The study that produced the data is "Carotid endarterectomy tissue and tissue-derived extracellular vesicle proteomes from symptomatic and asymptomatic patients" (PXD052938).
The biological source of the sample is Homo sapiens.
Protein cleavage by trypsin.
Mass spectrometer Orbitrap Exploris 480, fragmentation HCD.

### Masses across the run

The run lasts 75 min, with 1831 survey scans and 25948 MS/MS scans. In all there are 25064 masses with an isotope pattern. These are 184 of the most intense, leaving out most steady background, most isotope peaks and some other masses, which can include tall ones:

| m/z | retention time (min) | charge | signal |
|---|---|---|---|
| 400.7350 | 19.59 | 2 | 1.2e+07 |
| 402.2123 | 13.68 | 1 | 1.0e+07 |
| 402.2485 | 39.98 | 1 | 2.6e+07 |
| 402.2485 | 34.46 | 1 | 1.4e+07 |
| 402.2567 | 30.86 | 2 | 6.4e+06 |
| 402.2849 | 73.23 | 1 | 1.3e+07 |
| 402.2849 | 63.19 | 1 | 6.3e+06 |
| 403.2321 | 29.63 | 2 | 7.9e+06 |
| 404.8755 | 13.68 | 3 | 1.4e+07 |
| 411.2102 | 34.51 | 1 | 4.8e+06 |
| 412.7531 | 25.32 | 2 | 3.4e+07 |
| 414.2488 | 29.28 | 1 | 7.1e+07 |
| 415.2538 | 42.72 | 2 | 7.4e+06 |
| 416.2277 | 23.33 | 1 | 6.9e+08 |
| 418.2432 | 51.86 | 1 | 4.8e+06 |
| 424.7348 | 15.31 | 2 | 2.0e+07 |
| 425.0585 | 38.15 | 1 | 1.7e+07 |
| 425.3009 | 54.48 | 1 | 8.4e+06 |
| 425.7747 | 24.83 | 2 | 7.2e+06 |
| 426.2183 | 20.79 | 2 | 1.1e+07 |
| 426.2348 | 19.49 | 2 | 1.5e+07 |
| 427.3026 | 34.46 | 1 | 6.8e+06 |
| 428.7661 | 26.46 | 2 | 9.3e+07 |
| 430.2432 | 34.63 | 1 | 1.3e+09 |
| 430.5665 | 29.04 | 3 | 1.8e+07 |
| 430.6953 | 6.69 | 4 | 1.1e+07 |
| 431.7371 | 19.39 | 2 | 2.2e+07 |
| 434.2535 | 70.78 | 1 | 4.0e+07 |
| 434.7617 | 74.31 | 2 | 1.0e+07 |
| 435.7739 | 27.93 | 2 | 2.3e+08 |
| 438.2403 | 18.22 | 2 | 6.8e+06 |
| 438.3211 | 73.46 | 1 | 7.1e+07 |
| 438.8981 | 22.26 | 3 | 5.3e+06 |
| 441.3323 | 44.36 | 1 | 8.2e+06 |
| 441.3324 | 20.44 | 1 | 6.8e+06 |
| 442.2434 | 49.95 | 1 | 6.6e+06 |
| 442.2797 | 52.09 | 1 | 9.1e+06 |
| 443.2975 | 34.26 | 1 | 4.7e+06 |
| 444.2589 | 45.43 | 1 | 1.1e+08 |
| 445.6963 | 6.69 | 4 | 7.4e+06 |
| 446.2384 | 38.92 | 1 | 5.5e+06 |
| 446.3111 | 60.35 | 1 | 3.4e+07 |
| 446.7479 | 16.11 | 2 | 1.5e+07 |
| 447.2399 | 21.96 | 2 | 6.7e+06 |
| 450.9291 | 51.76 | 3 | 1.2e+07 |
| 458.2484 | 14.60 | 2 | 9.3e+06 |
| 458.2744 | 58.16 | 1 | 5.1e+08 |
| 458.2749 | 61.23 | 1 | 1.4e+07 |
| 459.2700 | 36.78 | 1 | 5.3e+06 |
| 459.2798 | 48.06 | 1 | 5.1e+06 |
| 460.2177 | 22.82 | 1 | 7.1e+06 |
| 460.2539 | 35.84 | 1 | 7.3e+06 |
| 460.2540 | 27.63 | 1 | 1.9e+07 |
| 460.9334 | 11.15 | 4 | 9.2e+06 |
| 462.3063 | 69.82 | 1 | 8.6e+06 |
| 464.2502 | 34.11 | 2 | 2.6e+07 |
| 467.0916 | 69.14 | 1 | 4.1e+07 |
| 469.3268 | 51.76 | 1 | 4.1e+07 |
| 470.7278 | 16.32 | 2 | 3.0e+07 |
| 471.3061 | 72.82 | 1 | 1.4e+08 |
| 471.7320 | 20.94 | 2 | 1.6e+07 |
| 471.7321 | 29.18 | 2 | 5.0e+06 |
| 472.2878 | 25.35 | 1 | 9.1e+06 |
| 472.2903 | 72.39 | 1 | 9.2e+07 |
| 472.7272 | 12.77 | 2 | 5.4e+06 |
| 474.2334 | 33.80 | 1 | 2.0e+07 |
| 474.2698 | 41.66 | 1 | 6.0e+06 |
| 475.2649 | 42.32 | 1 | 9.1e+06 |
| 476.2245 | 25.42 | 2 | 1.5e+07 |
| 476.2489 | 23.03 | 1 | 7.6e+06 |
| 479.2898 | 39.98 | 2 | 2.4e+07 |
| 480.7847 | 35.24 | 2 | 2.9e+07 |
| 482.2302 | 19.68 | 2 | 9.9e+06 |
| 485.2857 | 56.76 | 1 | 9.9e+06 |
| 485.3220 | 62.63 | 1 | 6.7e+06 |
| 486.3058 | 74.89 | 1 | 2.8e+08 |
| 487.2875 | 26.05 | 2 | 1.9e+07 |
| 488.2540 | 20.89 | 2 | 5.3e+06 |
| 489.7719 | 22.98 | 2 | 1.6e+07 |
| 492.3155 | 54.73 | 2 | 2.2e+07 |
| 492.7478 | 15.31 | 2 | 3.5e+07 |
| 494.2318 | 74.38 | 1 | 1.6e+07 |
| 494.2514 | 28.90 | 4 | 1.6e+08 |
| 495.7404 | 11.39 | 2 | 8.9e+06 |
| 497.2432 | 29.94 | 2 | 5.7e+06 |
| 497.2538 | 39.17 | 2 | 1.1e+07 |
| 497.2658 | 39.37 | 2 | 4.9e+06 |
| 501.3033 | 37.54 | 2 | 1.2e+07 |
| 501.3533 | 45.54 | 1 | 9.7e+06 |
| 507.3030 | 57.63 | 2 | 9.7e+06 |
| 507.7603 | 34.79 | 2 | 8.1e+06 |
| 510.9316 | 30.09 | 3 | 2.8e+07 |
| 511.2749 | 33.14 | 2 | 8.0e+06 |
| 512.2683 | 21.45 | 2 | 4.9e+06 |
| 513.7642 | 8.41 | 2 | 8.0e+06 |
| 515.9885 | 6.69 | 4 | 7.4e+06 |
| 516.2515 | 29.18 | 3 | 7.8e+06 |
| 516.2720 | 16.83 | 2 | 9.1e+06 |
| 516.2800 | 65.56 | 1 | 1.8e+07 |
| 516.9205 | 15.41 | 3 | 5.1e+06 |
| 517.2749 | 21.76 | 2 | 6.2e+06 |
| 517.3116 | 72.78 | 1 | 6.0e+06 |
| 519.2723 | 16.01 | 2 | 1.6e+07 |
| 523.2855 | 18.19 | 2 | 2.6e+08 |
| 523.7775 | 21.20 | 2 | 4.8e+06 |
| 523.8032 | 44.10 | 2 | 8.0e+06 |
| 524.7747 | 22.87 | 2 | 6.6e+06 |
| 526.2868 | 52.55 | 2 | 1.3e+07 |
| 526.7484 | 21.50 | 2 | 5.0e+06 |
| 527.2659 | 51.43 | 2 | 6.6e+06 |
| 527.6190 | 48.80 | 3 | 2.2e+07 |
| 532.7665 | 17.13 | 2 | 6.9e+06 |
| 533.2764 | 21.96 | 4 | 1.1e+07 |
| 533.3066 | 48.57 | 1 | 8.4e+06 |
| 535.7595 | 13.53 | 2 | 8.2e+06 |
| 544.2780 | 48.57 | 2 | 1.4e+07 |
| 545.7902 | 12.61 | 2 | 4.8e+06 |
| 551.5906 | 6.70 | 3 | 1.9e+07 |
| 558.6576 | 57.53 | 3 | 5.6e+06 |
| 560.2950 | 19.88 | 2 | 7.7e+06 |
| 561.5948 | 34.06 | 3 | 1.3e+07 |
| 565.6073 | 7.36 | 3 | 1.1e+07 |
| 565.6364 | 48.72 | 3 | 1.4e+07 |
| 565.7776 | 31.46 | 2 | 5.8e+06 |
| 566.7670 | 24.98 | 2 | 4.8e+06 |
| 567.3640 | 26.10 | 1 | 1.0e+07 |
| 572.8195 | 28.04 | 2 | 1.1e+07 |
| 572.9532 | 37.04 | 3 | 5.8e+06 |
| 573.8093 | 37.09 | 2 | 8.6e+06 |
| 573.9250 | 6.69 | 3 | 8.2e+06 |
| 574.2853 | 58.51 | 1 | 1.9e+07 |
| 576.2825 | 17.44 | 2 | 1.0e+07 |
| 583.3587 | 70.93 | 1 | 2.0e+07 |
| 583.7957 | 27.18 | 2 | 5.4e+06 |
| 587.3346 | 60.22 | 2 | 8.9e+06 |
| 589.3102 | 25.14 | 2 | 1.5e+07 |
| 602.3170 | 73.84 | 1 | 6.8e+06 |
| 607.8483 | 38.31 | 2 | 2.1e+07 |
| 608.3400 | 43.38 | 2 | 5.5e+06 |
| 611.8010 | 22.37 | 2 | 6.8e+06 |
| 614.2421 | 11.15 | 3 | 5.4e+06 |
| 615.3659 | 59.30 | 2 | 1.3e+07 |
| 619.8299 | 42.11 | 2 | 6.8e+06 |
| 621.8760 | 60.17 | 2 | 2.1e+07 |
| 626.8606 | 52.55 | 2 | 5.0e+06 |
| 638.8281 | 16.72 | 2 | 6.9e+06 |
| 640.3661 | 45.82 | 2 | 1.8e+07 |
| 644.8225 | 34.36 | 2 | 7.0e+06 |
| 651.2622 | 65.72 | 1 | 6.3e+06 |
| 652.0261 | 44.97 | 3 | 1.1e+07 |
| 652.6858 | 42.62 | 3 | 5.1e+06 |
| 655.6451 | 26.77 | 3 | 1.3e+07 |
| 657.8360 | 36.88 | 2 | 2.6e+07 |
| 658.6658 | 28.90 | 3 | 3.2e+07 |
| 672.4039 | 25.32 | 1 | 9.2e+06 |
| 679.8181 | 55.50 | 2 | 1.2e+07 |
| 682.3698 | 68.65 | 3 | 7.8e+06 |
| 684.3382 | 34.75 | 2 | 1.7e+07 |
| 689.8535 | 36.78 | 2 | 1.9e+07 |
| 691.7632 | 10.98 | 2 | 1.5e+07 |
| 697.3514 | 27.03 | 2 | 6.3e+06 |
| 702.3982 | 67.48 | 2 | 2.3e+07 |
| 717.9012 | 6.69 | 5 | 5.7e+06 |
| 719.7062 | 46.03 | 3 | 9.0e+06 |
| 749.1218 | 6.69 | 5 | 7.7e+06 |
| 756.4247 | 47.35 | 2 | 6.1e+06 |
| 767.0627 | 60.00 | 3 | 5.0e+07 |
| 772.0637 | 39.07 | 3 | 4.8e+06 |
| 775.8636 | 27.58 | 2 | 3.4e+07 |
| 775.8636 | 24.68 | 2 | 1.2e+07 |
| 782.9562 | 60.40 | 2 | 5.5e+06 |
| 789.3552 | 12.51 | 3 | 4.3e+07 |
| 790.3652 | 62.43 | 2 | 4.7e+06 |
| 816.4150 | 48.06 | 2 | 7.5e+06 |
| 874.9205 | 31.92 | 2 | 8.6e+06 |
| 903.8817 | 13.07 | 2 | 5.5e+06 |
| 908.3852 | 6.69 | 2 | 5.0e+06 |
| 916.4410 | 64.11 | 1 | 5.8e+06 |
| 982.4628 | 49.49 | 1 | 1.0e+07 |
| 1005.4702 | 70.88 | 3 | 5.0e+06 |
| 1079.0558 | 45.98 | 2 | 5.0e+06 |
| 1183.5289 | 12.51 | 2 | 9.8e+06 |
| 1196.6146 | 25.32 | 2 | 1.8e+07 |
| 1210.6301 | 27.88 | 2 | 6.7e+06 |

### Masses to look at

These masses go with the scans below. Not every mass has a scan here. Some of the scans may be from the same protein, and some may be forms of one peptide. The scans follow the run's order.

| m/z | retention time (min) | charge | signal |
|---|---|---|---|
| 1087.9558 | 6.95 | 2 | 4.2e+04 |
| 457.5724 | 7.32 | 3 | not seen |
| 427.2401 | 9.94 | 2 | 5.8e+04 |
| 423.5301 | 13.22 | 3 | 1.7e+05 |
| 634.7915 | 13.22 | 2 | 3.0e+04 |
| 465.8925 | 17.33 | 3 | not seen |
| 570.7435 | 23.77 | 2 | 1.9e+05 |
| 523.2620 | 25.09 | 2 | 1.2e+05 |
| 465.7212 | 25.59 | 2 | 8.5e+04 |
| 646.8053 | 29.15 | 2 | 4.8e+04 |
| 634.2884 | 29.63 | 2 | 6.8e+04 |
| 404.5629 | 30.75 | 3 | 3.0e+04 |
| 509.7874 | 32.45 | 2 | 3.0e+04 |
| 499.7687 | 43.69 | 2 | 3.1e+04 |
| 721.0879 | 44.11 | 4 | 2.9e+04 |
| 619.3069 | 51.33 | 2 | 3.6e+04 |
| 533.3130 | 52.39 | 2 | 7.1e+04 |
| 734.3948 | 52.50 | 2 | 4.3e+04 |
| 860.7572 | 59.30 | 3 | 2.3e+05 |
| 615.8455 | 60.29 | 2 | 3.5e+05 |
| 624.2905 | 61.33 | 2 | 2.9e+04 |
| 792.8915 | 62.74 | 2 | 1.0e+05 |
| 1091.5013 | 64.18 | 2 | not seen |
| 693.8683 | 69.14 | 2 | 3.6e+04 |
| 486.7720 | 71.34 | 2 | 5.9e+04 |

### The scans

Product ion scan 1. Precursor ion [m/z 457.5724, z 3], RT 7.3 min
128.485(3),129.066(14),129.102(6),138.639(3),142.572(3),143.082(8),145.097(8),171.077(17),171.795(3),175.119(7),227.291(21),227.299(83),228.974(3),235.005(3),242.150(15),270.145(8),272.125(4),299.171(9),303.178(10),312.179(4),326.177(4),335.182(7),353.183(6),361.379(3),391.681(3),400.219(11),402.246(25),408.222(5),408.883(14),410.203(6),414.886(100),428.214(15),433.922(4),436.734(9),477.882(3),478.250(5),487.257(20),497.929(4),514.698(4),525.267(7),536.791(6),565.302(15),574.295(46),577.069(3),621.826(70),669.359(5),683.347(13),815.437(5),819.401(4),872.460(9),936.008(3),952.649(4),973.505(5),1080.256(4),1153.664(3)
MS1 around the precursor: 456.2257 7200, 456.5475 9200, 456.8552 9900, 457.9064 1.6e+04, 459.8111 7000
Peak identities: 175.12 is y1; 303.18 is y3; 402.25 is y4; 574.30 is y6; 815.44 is y8; 408.22 is y8++; 872.46 is y9; 436.73 is y9++; 973.51 is y10; 487.26 is y10++; 536.79 is y11++; 565.30 is y12++; 621.83 is y13++; 414.89 is y13+++; 129.07 is b2; 478.25 is y10-H2O++; 270.15 is internal P[+15.9949]GV; 272.13 is internal TGP[+15.9949]; 299.17 is internal GP[+15.9949]K; 400.22 is internal TGP[+15.9949]K; 428.21 is internal P[+15.9949]GVTG
Candidates, best first:
- GAP[+15.9949]GVTGP[+15.9949]KGDVGAR (75%)

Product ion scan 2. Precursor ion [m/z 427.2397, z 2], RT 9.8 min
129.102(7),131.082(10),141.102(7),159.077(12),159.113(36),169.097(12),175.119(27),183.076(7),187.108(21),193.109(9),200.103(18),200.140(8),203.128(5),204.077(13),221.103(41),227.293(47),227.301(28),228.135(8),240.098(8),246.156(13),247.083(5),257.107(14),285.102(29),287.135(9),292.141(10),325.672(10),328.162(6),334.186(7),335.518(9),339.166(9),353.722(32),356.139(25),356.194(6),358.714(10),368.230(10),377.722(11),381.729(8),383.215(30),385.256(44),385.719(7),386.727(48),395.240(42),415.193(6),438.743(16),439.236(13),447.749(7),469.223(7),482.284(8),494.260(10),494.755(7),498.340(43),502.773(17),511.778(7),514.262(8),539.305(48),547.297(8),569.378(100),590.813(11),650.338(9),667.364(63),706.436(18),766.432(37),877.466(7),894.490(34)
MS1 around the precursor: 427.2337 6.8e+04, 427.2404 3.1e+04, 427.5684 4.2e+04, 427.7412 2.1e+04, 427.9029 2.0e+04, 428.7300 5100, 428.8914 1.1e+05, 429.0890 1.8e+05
Peak identities: 175.12 is y1; 385.26 is y3; 498.34 is y4; 569.38 is y5; 706.44 is y6; 353.72 is y6++; 285.10 is b2; 356.14 is b3; 469.22 is b4; 368.23 is y3-NH3; 221.10 is b2-CH4SO; 292.14 is b3-CH4SO; 257.11 is a2; 395.24 is prec-CH4SO++
Candidates, best first:
- M[+15.9949]HAIPLR (99%)

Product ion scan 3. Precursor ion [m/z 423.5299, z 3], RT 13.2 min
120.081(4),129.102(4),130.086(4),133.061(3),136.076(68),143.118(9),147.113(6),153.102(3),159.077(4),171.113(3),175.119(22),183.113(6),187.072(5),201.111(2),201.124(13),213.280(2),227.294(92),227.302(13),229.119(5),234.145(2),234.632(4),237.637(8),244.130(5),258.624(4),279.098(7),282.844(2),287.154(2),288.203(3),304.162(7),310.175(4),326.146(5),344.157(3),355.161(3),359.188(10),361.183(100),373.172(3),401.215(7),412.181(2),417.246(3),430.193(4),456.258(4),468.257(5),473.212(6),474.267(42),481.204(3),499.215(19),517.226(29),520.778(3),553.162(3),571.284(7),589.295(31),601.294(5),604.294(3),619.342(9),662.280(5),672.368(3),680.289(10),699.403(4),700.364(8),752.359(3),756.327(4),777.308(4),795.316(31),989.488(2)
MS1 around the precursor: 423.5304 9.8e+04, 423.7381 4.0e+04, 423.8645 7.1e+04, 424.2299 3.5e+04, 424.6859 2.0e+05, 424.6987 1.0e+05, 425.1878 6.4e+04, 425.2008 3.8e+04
Peak identities: 175.12 is y1; 304.16 is y2; 361.18 is y3; 474.27 is y4; 237.64 is y4++; 589.30 is y5; 752.36 is y6; 244.13 is b2; 373.17 is b3; 430.19 is b4; 517.23 is b5; 680.29 is b6; 795.32 is b7; 344.16 is y3-NH3; 456.26 is y4-H2O; 571.28 is y5-H2O; 355.16 is b3-H2O; 412.18 is b4-H2O; 499.22 is b5-H2O; 662.28 is b6-H2O; 777.31 is b7-H2O; 143.12 is internal LG-CO; 159.08 is internal EG-CO; 171.11 is internal LG; 187.07 is internal EG; 201.12 is internal DL-CO; 229.12 is internal DL; 279.10 is internal YD; 136.08 is imm(Y)
Candidates, best first:
- KDEGSYDLGER (99%)

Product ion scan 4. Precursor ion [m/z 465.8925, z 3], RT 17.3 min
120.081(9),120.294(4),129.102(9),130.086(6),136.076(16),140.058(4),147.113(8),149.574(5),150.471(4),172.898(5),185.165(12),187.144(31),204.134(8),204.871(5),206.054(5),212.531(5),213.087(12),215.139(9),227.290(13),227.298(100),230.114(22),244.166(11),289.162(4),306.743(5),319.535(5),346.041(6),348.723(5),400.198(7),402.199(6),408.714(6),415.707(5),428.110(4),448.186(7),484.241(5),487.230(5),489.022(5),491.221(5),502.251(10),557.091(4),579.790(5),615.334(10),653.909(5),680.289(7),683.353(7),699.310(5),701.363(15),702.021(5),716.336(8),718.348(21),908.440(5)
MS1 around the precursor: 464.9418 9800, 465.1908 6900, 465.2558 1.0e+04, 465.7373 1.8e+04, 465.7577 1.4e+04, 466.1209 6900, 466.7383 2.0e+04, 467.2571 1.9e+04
Peak identities: 147.11 is y1; 244.17 is y2; 502.25 is y4; 615.33 is y5; 680.29 is b6; 129.10 is y1-H2O; 130.09 is y1-NH3; 484.24 is y4-H2O; 136.08 is imm(Y)
Candidates, best first:
- KDEGSYTLEEPK (90%)

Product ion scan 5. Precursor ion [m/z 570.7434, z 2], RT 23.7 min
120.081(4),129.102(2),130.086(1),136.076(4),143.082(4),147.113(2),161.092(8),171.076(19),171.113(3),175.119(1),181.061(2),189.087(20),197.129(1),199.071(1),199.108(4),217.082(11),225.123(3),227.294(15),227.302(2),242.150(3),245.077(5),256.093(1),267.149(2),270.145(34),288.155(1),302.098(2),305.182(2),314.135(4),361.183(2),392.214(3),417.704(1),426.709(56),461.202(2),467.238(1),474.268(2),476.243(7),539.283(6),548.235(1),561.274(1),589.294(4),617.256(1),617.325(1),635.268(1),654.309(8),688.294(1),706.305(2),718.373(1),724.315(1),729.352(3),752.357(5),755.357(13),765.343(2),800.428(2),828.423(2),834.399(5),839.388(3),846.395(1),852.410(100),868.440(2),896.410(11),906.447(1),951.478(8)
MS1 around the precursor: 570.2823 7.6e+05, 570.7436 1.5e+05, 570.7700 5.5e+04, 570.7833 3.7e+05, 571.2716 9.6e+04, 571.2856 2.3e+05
Compared with scan 3, the neutral mass is about 128.10 Da lighter. The peaks in common include that scan's y1, y3, y4, y5 and y6. Shifted by that mass: that scan's b3 to 245.08 (b2 here), b4 to 302.10 (b3 here).
Peak identities: 175.12 is y1; 361.18 is y3; 474.27 is y4; 589.29 is y5; 752.36 is y6; 839.39 is y7; 896.41 is y8; 245.08 is b2; 302.10 is b3; 217.08 is a2; 136.08 is imm(Y)
Candidates, best first:
- DEGSYDLGER (90%)
Likely also present: STVPTDFSSAK, 2+, precursor 570.28. Ions: 147.11 is y1; 189.09 is b2; 288.16 is b3; 305.18 is y3; 392.21 is y4; 539.28 is y5; 654.31 is y6; 755.36 is y7; 852.41 is y8; 951.48 is y9

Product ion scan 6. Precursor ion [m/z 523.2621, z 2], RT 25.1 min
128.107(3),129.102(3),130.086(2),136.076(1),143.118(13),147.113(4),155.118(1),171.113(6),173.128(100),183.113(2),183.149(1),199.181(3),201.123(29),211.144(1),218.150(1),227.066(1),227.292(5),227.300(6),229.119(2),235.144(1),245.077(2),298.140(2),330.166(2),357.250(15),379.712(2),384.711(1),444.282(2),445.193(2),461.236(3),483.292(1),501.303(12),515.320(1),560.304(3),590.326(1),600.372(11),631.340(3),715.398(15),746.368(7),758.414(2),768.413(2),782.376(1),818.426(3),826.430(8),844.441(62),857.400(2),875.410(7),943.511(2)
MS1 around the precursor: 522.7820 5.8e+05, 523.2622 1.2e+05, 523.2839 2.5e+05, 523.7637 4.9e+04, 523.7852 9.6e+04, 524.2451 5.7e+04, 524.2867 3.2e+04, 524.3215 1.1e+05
Peak identities: 147.11 is y1; 218.15 is y2; 461.24 is y4; 560.30 is y5; 631.34 is y6; 746.37 is y7; 875.41 is y8; 171.11 is b2; 129.10 is y1-H2O; 130.09 is y1-NH3; 201.12 is y2-NH3; 330.17 is y3-NH3; 857.40 is y8-H2O; 143.12 is a2
Candidates, best first:
- GLEDAVNEAK (99%)

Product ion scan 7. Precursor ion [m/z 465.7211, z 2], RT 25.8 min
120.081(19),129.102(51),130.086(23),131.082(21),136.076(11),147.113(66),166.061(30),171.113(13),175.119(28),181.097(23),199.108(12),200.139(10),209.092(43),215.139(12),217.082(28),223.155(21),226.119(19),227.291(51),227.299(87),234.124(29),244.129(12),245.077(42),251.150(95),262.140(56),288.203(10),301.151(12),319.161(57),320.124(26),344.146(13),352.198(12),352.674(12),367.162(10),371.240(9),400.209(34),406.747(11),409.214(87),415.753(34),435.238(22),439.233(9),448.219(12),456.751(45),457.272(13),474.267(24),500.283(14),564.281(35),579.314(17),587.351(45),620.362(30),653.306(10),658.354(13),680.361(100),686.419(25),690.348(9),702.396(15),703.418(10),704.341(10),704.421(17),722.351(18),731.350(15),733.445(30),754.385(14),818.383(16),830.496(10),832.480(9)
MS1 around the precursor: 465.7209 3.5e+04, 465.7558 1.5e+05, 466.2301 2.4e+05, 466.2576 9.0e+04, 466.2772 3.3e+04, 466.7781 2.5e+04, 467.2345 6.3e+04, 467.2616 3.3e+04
Peak identities: 175.12 is y1; 288.20 is y2; 435.24 is y3; 564.28 is y4; 722.35 is y6; 209.09 is b2; 367.16 is b4; 371.24 is y3-CH4SO; 500.28 is y4-CH4SO; 658.35 is y6-CH4SO; 704.34 is y6-H2O; 352.67 is y6-H2O++; 181.10 is a2
Candidates, best first:
- [-17.0265]-QPGTEM[+15.9949]LR (90%)

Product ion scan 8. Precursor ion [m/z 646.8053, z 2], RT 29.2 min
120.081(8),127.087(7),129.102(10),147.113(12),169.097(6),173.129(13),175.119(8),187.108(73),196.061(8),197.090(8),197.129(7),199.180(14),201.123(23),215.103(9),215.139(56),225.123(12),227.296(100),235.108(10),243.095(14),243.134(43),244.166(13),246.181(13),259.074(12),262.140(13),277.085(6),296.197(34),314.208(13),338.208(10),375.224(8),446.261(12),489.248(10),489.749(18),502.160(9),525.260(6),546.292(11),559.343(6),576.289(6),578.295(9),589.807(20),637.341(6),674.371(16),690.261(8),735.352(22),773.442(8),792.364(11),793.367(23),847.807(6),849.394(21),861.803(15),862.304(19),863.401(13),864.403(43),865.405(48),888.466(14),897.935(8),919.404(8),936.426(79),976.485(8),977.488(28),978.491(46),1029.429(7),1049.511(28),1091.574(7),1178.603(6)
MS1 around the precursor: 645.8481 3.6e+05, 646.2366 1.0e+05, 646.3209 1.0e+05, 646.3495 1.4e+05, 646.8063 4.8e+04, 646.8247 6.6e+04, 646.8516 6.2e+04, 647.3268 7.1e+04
Peak identities: 147.11 is y1; 246.18 is y2; 375.22 is y3; 446.26 is y4; 559.34 is y5; 674.37 is y6; 773.44 is y7; 888.47 is y8; 277.09 is b2; 129.10 is y1-H2O; 259.07 is b2-H2O; 502.16 is b4-H2O; 1029.43 is b9-H2O
Candidates, best first:
- EM[+15.9949]QDVDLAEVK (90%)

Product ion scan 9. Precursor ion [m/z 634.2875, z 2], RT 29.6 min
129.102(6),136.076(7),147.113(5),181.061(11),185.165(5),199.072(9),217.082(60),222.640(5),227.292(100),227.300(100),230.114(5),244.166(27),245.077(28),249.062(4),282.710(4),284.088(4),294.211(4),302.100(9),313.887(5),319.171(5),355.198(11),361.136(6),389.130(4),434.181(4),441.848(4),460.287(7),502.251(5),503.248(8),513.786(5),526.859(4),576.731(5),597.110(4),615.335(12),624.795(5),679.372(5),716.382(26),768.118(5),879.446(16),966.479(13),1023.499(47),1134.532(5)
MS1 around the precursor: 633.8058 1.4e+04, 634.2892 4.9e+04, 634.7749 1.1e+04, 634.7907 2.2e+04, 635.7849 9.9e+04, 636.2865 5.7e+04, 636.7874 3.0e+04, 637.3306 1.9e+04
Compared with scan 4, the neutral mass is about 128.10 Da lighter. The peaks in common include that scan's y1, y2, y4 and y5.
Peak identities: 147.11 is y1; 244.17 is y2; 502.25 is y4; 615.34 is y5; 716.38 is y6; 879.45 is y7; 966.48 is y8; 1023.50 is y9; 245.08 is b2; 302.10 is b3; 389.13 is b4; 129.10 is y1-H2O; 355.20 is y3-H2O; 503.25 is y9-H2O++; 1134.53 is y10-H2O; 284.09 is b3-H2O; 217.08 is a2; 361.14 is a4; 136.08 is imm(Y)
Candidates, best first:
- DEGSYTLEEPK (99%)

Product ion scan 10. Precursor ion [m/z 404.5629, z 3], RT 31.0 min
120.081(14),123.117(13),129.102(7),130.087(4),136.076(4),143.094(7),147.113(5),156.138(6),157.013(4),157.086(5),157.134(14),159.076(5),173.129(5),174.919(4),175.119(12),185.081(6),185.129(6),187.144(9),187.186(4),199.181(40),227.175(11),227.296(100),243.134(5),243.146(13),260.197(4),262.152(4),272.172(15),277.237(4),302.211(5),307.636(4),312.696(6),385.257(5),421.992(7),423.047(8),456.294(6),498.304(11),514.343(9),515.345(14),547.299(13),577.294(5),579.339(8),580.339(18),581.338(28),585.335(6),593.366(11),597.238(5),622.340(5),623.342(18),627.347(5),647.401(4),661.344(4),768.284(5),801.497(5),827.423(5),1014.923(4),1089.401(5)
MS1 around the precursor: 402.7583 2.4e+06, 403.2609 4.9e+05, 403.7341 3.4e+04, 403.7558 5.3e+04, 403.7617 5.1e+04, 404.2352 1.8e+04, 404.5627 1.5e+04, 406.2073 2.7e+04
Peak identities: 175.12 is y1; 272.17 is y2; 385.26 is y3; 456.29 is y4; 585.34 is y5; 498.30 is b4; 627.35 is b5; 827.42 is b7
Candidates, best first:
- IRDIEEAIPR (90%)

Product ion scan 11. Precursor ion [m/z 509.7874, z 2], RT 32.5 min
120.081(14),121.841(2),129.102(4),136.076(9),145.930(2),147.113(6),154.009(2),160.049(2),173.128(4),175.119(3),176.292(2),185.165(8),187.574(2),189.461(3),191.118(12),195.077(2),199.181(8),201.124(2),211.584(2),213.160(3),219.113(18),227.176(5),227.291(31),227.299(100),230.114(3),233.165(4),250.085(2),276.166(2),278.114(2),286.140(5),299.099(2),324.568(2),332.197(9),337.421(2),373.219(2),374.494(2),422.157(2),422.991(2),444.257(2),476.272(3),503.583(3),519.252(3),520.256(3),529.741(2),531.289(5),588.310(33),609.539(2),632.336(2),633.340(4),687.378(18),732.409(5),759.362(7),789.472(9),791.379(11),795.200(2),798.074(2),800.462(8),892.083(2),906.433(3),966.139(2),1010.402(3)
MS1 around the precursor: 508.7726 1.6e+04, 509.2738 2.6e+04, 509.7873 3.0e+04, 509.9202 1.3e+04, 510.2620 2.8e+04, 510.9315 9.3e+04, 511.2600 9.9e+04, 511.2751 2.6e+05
Peak identities: 175.12 is y1; 373.22 is y3; 444.26 is y4; 531.29 is y5; 588.31 is y6; 687.38 is y7; 800.46 is y8; 219.11 is b2; 332.20 is b3; 191.12 is a2; 120.08 is imm(F)
Candidates, best first:
- AFLVGSATPR (99%)

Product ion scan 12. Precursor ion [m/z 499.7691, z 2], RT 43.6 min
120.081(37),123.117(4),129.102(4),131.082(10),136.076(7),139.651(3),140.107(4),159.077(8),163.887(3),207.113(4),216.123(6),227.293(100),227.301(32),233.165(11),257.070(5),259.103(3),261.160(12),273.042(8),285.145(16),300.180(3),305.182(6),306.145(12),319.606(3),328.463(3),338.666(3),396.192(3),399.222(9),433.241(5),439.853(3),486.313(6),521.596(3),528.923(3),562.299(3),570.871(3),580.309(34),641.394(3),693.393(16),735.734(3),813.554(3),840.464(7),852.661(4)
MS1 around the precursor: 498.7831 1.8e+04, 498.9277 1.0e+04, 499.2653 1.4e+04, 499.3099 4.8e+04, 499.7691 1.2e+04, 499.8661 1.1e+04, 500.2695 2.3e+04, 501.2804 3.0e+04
Peak identities: 305.18 is y3; 433.24 is y5; 580.31 is y6; 693.39 is y7; 840.46 is y8; 159.08 is b2; 306.15 is b3; 129.10 is y1-H2O; 562.30 is y6-H2O; 131.08 is a2; 120.08 is imm(F)
Candidates, best first:
- SAFLFGATGK (99%)

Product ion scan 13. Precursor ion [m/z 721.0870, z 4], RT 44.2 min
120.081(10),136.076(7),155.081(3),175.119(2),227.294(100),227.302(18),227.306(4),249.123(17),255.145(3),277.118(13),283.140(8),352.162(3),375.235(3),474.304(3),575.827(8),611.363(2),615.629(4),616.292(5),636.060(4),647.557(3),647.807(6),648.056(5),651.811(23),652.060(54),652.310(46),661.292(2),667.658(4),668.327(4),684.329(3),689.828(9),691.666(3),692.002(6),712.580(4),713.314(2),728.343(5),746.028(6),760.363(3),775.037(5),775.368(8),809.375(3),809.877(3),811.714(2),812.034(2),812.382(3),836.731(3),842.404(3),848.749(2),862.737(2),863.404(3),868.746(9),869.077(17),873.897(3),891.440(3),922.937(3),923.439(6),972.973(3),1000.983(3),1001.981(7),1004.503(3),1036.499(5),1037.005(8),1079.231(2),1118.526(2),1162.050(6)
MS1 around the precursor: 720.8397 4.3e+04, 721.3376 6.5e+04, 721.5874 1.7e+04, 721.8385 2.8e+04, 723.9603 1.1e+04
Peak identities: 175.12 is y1; 375.24 is y3; 474.30 is y4; 611.36 is y5; 616.29 is y10++; 728.34 is y12++; 809.88 is y13++; 873.90 is y14++; 923.44 is y15++; 972.97 is y16++; 1037.01 is y18++; 691.67 is y18+++; 1118.53 is y19++; 746.03 is y19+++; 1162.05 is y20++; 775.04 is y20+++; 836.73 is y22+++; 869.08 is y23+++; 652.06 is y23++++; 277.12 is b2; 891.44 is y15-CH4SO++; 249.12 is a2; 283.14 is internal PGQ; 120.08 is imm(F); 136.08 is imm(Y); 652.31 is y23++++ isotope; 692.00 is y18+++ isotope; 775.37 is y20+++ isotope
Candidates, best first:
- FEPGQSYAGVVQYSHSQM[+15.9949]Q[+0.9840]EHVSLR (45%)
- FEPGQSYAGVVQYSHSQ[+0.9840]M[+15.9949]QEHVSLR (35%)
- FEPGQSYAGVVQ[+0.9840]YSHSQM[+15.9949]QEHVSLR (15%)

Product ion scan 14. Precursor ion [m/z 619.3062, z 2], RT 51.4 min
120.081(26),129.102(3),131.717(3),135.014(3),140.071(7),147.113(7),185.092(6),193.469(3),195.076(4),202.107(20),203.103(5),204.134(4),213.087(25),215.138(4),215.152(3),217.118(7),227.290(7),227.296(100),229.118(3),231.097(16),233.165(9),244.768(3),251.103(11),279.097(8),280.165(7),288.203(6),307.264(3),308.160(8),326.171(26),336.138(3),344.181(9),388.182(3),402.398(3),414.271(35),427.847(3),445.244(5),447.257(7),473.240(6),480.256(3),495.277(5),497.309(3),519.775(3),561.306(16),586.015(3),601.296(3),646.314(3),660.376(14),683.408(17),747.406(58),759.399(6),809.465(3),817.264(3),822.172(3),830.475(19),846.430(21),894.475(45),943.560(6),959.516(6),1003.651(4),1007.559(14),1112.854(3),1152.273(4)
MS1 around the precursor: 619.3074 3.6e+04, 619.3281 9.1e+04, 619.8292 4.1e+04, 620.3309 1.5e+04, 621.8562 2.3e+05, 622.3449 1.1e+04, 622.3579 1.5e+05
Peak identities: 288.20 is y2; 646.31 is y5; 759.40 is y6; 846.43 is y7; 959.52 is y8; 480.26 is y8++; 279.10 is b2; 251.10 is a2
Candidates, best first:
- DYISLNEDLR (90%)
Likely also present: ETLFSVM[+15.9949]PGLK, 2+, precursor 619.33. Ions: 147.11 is y1; 231.10 is b2; 344.18 is b3; 414.27 is y4; 561.31 is y5; 660.38 is y6; 747.41 is y7; 894.48 is y8; 1007.56 is y9

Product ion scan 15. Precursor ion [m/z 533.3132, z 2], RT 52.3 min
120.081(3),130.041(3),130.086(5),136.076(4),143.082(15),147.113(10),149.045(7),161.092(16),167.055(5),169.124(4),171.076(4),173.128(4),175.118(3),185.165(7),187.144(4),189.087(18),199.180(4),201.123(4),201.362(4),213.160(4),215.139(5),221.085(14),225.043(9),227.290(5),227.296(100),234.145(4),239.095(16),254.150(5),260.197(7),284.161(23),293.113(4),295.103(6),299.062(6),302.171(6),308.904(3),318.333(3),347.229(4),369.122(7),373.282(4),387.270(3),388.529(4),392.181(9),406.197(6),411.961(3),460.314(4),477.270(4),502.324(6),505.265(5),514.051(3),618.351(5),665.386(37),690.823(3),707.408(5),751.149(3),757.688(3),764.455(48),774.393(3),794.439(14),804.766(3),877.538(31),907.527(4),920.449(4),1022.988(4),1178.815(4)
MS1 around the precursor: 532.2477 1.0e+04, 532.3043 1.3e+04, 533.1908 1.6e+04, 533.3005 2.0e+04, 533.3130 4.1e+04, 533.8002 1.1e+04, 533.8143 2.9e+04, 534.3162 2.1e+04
Peak identities: 147.11 is y1; 260.20 is y2; 373.28 is y3; 502.32 is y4; 665.39 is y5; 764.46 is y6; 877.54 is y7; 189.09 is b2; 302.17 is b3; 130.09 is y1-NH3; 171.08 is b2-H2O; 284.16 is b3-H2O; 161.09 is a2; 392.18 is internal VYE; 406.20 is internal YEI; 477.27 is internal TIVY; 505.27 is internal IVYE; 136.08 is imm(Y)
Candidates, best first:
- STIVYEILK (99%)

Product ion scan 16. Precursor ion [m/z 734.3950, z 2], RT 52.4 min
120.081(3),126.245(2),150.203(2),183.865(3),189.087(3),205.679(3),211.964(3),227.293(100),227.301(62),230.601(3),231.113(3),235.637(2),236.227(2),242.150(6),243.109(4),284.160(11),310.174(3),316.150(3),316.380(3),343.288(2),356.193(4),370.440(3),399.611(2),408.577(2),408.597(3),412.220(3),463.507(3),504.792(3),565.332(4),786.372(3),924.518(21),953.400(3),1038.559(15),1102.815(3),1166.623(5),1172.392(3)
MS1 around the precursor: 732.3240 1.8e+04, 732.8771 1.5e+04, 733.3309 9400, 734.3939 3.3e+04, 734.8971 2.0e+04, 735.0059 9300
Peak identities: 310.17 is y2; 565.33 is y5; 924.52 is y8; 1038.56 is y9; 1166.62 is y10; 189.09 is b2; 284.16 is b3-H2O; 412.22 is b4-H2O; 786.37 is b7-H2O; 242.15 is internal VAA; 356.19 is internal IQN
Candidates, best first:
- STIQNPYVAALYK (99%)

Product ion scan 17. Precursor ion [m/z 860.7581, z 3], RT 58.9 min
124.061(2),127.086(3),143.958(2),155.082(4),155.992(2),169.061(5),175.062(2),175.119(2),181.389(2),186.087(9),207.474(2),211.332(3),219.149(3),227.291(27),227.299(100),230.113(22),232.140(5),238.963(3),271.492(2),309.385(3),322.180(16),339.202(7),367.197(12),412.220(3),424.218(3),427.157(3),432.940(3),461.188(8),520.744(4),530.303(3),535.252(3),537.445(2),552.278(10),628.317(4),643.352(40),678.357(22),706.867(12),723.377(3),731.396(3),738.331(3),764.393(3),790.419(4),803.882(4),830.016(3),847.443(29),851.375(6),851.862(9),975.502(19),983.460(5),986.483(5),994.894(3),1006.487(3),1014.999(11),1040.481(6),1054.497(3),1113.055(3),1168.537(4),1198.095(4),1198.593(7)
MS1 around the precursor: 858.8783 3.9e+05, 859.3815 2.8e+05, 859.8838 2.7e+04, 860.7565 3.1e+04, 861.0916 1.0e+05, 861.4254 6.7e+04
Peak identities: 175.12 is y1; 232.14 is y2; 530.30 is y5; 643.35 is y6; 322.18 is y6++; 790.42 is y7; 847.44 is y8; 975.50 is y9; 678.36 is y13++; 706.87 is y14++; 986.48 is y19++; 1015.00 is y20++; 1113.06 is y22++; 1198.10 is y24++; 186.09 is b2; 552.28 is b6; 1054.50 is b11; 1168.54 is b12; 1006.49 is y20-NH3++; 169.06 is b2-NH3; 535.25 is b6-NH3; 127.09 is internal GP-CO; 155.08 is internal GP; 367.20 is internal P[+15.9949]GPV; 412.22 is internal P[+15.9949]GLQ; 424.22 is internal P[+15.9949]GPVG; 1198.59 is y24++ isotope
Candidates, best first:
- GQP[+15.9949]GPVGPQGYNGPP[+15.9949]GLQGFP[+15.9949]GLQGR (70%)

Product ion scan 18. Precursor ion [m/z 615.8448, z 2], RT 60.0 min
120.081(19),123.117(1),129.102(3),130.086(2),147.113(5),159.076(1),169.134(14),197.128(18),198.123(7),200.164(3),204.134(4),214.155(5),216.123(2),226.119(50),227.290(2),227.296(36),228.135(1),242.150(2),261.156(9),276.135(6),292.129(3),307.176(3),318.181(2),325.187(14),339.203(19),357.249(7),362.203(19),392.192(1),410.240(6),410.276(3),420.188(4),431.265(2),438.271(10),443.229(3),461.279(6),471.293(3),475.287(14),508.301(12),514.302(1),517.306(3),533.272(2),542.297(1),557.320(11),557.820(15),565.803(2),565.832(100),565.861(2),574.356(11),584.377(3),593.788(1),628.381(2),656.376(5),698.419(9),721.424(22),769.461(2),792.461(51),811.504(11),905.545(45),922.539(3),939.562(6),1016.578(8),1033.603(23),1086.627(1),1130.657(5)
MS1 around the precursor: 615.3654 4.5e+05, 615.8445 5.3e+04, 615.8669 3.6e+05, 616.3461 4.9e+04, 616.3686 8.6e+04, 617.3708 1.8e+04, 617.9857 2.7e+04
Peak identities: 147.11 is y1; 357.25 is y3; 471.29 is y4; 584.38 is y5; 698.42 is y6; 811.50 is y7; 939.56 is y8; 1086.63 is y9; 292.13 is b3; 420.19 is b4; 533.27 is b5; 129.10 is y1-H2O; 130.09 is y1-NH3; 922.54 is y8-NH3; 392.19 is a4; 120.08 is imm(F)
Candidates, best first:
- SGFQINLNPLK (90%)

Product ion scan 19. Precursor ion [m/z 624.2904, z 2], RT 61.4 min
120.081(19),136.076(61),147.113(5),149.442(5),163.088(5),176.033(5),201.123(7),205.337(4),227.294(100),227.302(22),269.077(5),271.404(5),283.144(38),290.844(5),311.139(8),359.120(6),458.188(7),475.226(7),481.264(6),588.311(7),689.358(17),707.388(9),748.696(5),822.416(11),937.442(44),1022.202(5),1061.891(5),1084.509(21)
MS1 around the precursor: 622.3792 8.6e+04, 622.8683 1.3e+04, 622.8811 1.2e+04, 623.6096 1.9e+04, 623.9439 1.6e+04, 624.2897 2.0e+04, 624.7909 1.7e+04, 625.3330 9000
Peak identities: 147.11 is y1; 707.39 is y5; 822.42 is y6; 937.44 is y7; 1084.51 is y8; 311.14 is b2; 283.14 is a2; 359.12 is internal DDQ; 458.19 is internal DDQV; 120.08 is imm(F); 136.08 is imm(Y)
Candidates, best first:
- YFDDQVFWK (99%)

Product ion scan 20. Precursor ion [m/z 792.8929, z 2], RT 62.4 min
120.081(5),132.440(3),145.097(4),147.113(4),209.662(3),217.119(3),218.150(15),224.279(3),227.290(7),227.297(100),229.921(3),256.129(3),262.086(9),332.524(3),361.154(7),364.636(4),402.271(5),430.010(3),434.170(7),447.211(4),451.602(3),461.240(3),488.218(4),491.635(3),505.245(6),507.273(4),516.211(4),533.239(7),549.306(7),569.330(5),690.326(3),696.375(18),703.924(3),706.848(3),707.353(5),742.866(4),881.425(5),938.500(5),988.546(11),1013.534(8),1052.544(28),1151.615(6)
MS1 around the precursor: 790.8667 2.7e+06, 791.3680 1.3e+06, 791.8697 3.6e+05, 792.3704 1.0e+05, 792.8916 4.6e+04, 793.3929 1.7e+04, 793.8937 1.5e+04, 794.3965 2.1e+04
Peak identities: 147.11 is y1; 218.15 is y2; 402.27 is y4; 549.31 is y5; 696.38 is y6; 938.50 is y8; 1052.54 is y9; 1151.62 is y10; 434.17 is b4; 533.24 is b5; 461.24 is y8-NH3++; 988.55 is y9-CH4SO; 516.21 is b5-NH3; 505.25 is a5; 120.08 is imm(F)
Candidates, best first:
- TSMNVNEIFM[+15.9949]AIAK (99%)

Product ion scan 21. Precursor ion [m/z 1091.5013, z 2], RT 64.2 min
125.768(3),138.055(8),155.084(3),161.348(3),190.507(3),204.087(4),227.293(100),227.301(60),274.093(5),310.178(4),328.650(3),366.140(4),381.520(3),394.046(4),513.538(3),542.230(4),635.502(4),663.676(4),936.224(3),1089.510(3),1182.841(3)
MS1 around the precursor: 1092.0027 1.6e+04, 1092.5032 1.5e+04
Peak identities: no assignments
Candidates, best first: none found

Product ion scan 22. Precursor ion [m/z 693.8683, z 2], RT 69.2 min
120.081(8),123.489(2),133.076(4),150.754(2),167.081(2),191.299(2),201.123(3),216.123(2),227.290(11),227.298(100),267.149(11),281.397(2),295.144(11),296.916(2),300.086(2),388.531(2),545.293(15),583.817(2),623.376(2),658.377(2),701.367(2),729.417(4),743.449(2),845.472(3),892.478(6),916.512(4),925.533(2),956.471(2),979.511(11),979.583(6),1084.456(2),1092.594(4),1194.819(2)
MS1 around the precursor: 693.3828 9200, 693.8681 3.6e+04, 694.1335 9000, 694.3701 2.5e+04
Peak identities: 545.29 is y5; 658.38 is y6; 729.42 is y7; 892.48 is y8; 979.51 is y9; 1092.59 is y10; 295.14 is b2; 267.15 is a2; 120.08 is imm(F)
Candidates, best first:
- FFISYAIPDVSK (99%)

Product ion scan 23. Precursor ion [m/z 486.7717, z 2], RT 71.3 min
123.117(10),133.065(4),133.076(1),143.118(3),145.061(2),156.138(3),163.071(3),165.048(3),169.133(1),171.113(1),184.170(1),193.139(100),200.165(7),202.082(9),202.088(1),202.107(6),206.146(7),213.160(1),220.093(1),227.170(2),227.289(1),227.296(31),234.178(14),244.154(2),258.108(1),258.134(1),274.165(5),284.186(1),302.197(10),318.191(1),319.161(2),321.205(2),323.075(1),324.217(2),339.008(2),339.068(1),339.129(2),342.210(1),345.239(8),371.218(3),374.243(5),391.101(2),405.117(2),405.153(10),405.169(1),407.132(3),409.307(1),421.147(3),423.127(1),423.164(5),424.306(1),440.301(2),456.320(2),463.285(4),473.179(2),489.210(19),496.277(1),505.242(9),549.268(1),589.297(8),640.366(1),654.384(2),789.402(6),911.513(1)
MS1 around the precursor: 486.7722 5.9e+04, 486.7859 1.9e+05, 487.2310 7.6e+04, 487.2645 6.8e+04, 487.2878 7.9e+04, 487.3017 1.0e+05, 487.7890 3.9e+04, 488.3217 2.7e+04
Peak identities: 163.07 is y2; 220.09 is y3; 319.16 is y4; 171.11 is b2; 654.38 is b6; 145.06 is y2-H2O; 202.08 is y3-H2O; 143.12 is a2
Candidates, best first:
- GLEQLLVGGS (65%)

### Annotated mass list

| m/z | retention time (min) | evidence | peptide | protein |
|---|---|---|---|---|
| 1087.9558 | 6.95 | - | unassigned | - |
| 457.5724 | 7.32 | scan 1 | GAP[+15.9949]GVTGP[+15.9949]KGDVGAR (uncertain) | COL4A2, if the peptide is right |
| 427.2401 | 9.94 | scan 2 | M[+15.9949]HAIPLR | GNB4 |
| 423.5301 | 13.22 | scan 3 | KDEGSYDLGER | SDC2 |
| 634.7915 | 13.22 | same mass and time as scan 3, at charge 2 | KDEGSYDLGER | SDC2 |
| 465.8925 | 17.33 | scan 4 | KDEGSYTLEEPK | SDC3 |
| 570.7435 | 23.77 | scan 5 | DEGSYDLGER | SDC2 |
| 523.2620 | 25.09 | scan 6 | GLEDAVNEAK | COL6A1 |
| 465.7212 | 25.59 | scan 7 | [-17.0265]-QPGTEM[+15.9949]LR | LAMA5 |
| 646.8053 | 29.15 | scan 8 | EM[+15.9949]QDVDLAEVK | NDRG1 |
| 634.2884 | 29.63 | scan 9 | DEGSYTLEEPK | SDC3 |
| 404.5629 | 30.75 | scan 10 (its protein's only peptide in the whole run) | IRDIEEAIPR | WLS (rests on one peptide) |
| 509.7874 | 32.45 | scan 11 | AFLVGSATPR | AOC3 |
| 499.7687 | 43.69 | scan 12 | SAFLFGATGK | AOC3 |
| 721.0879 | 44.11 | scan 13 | FEPGQSYAGVVQYSHSQM[+15.9949]Q[+0.9840]EHVSLR (site uncertain) | COL6A1 |
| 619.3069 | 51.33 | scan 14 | DYISLNEDLR | HLA-F |
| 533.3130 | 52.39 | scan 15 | STIVYEILK | ANO1 |
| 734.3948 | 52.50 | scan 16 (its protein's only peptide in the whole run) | STIQNPYVAALYK | PLPP3 (rests on one peptide) |
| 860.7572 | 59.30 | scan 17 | GQP[+15.9949]GPVGPQGYNGPP[+15.9949]GLQGFP[+15.9949]GLQGR (uncertain) | COL4A2, if the peptide is right |
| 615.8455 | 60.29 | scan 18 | SGFQINLNPLK | SYPL1 |
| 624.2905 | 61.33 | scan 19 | YFDDQVFWK | RHD (or a close relative) |
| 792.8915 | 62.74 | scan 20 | TSMNVNEIFM[+15.9949]AIAK | RAB5A |
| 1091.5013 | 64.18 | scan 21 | unassigned | - |
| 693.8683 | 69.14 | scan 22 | FFISYAIPDVSK | ANO6 |
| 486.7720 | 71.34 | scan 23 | GLEQLLVGGS (uncertain) | COL6A1, if the peptide is right |

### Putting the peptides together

- Scans 3 and 5: 2 peptides of Syndecan-2 (SDC2, P34741). These scans cover residues 174-184 of its 201 residues.
- Scans 4 and 9: 2 peptides of Syndecan-3 (SDC3, O75056). These scans cover residues 414-425 of its 442 residues.
- Scans 6 and 13: 2 peptides of Collagen alpha-1(VI) chain (COL6A1, P12109). These scans cover residues 171-180 and 653-677 of its 1028 residues. Scan 23 may belong here too.
- Scans 11 and 12: 2 peptides of Amine oxidase [copper-containing] 3 (AOC3, Q16853). These scans cover residues 497-506 and 576-585 of its 763 residues.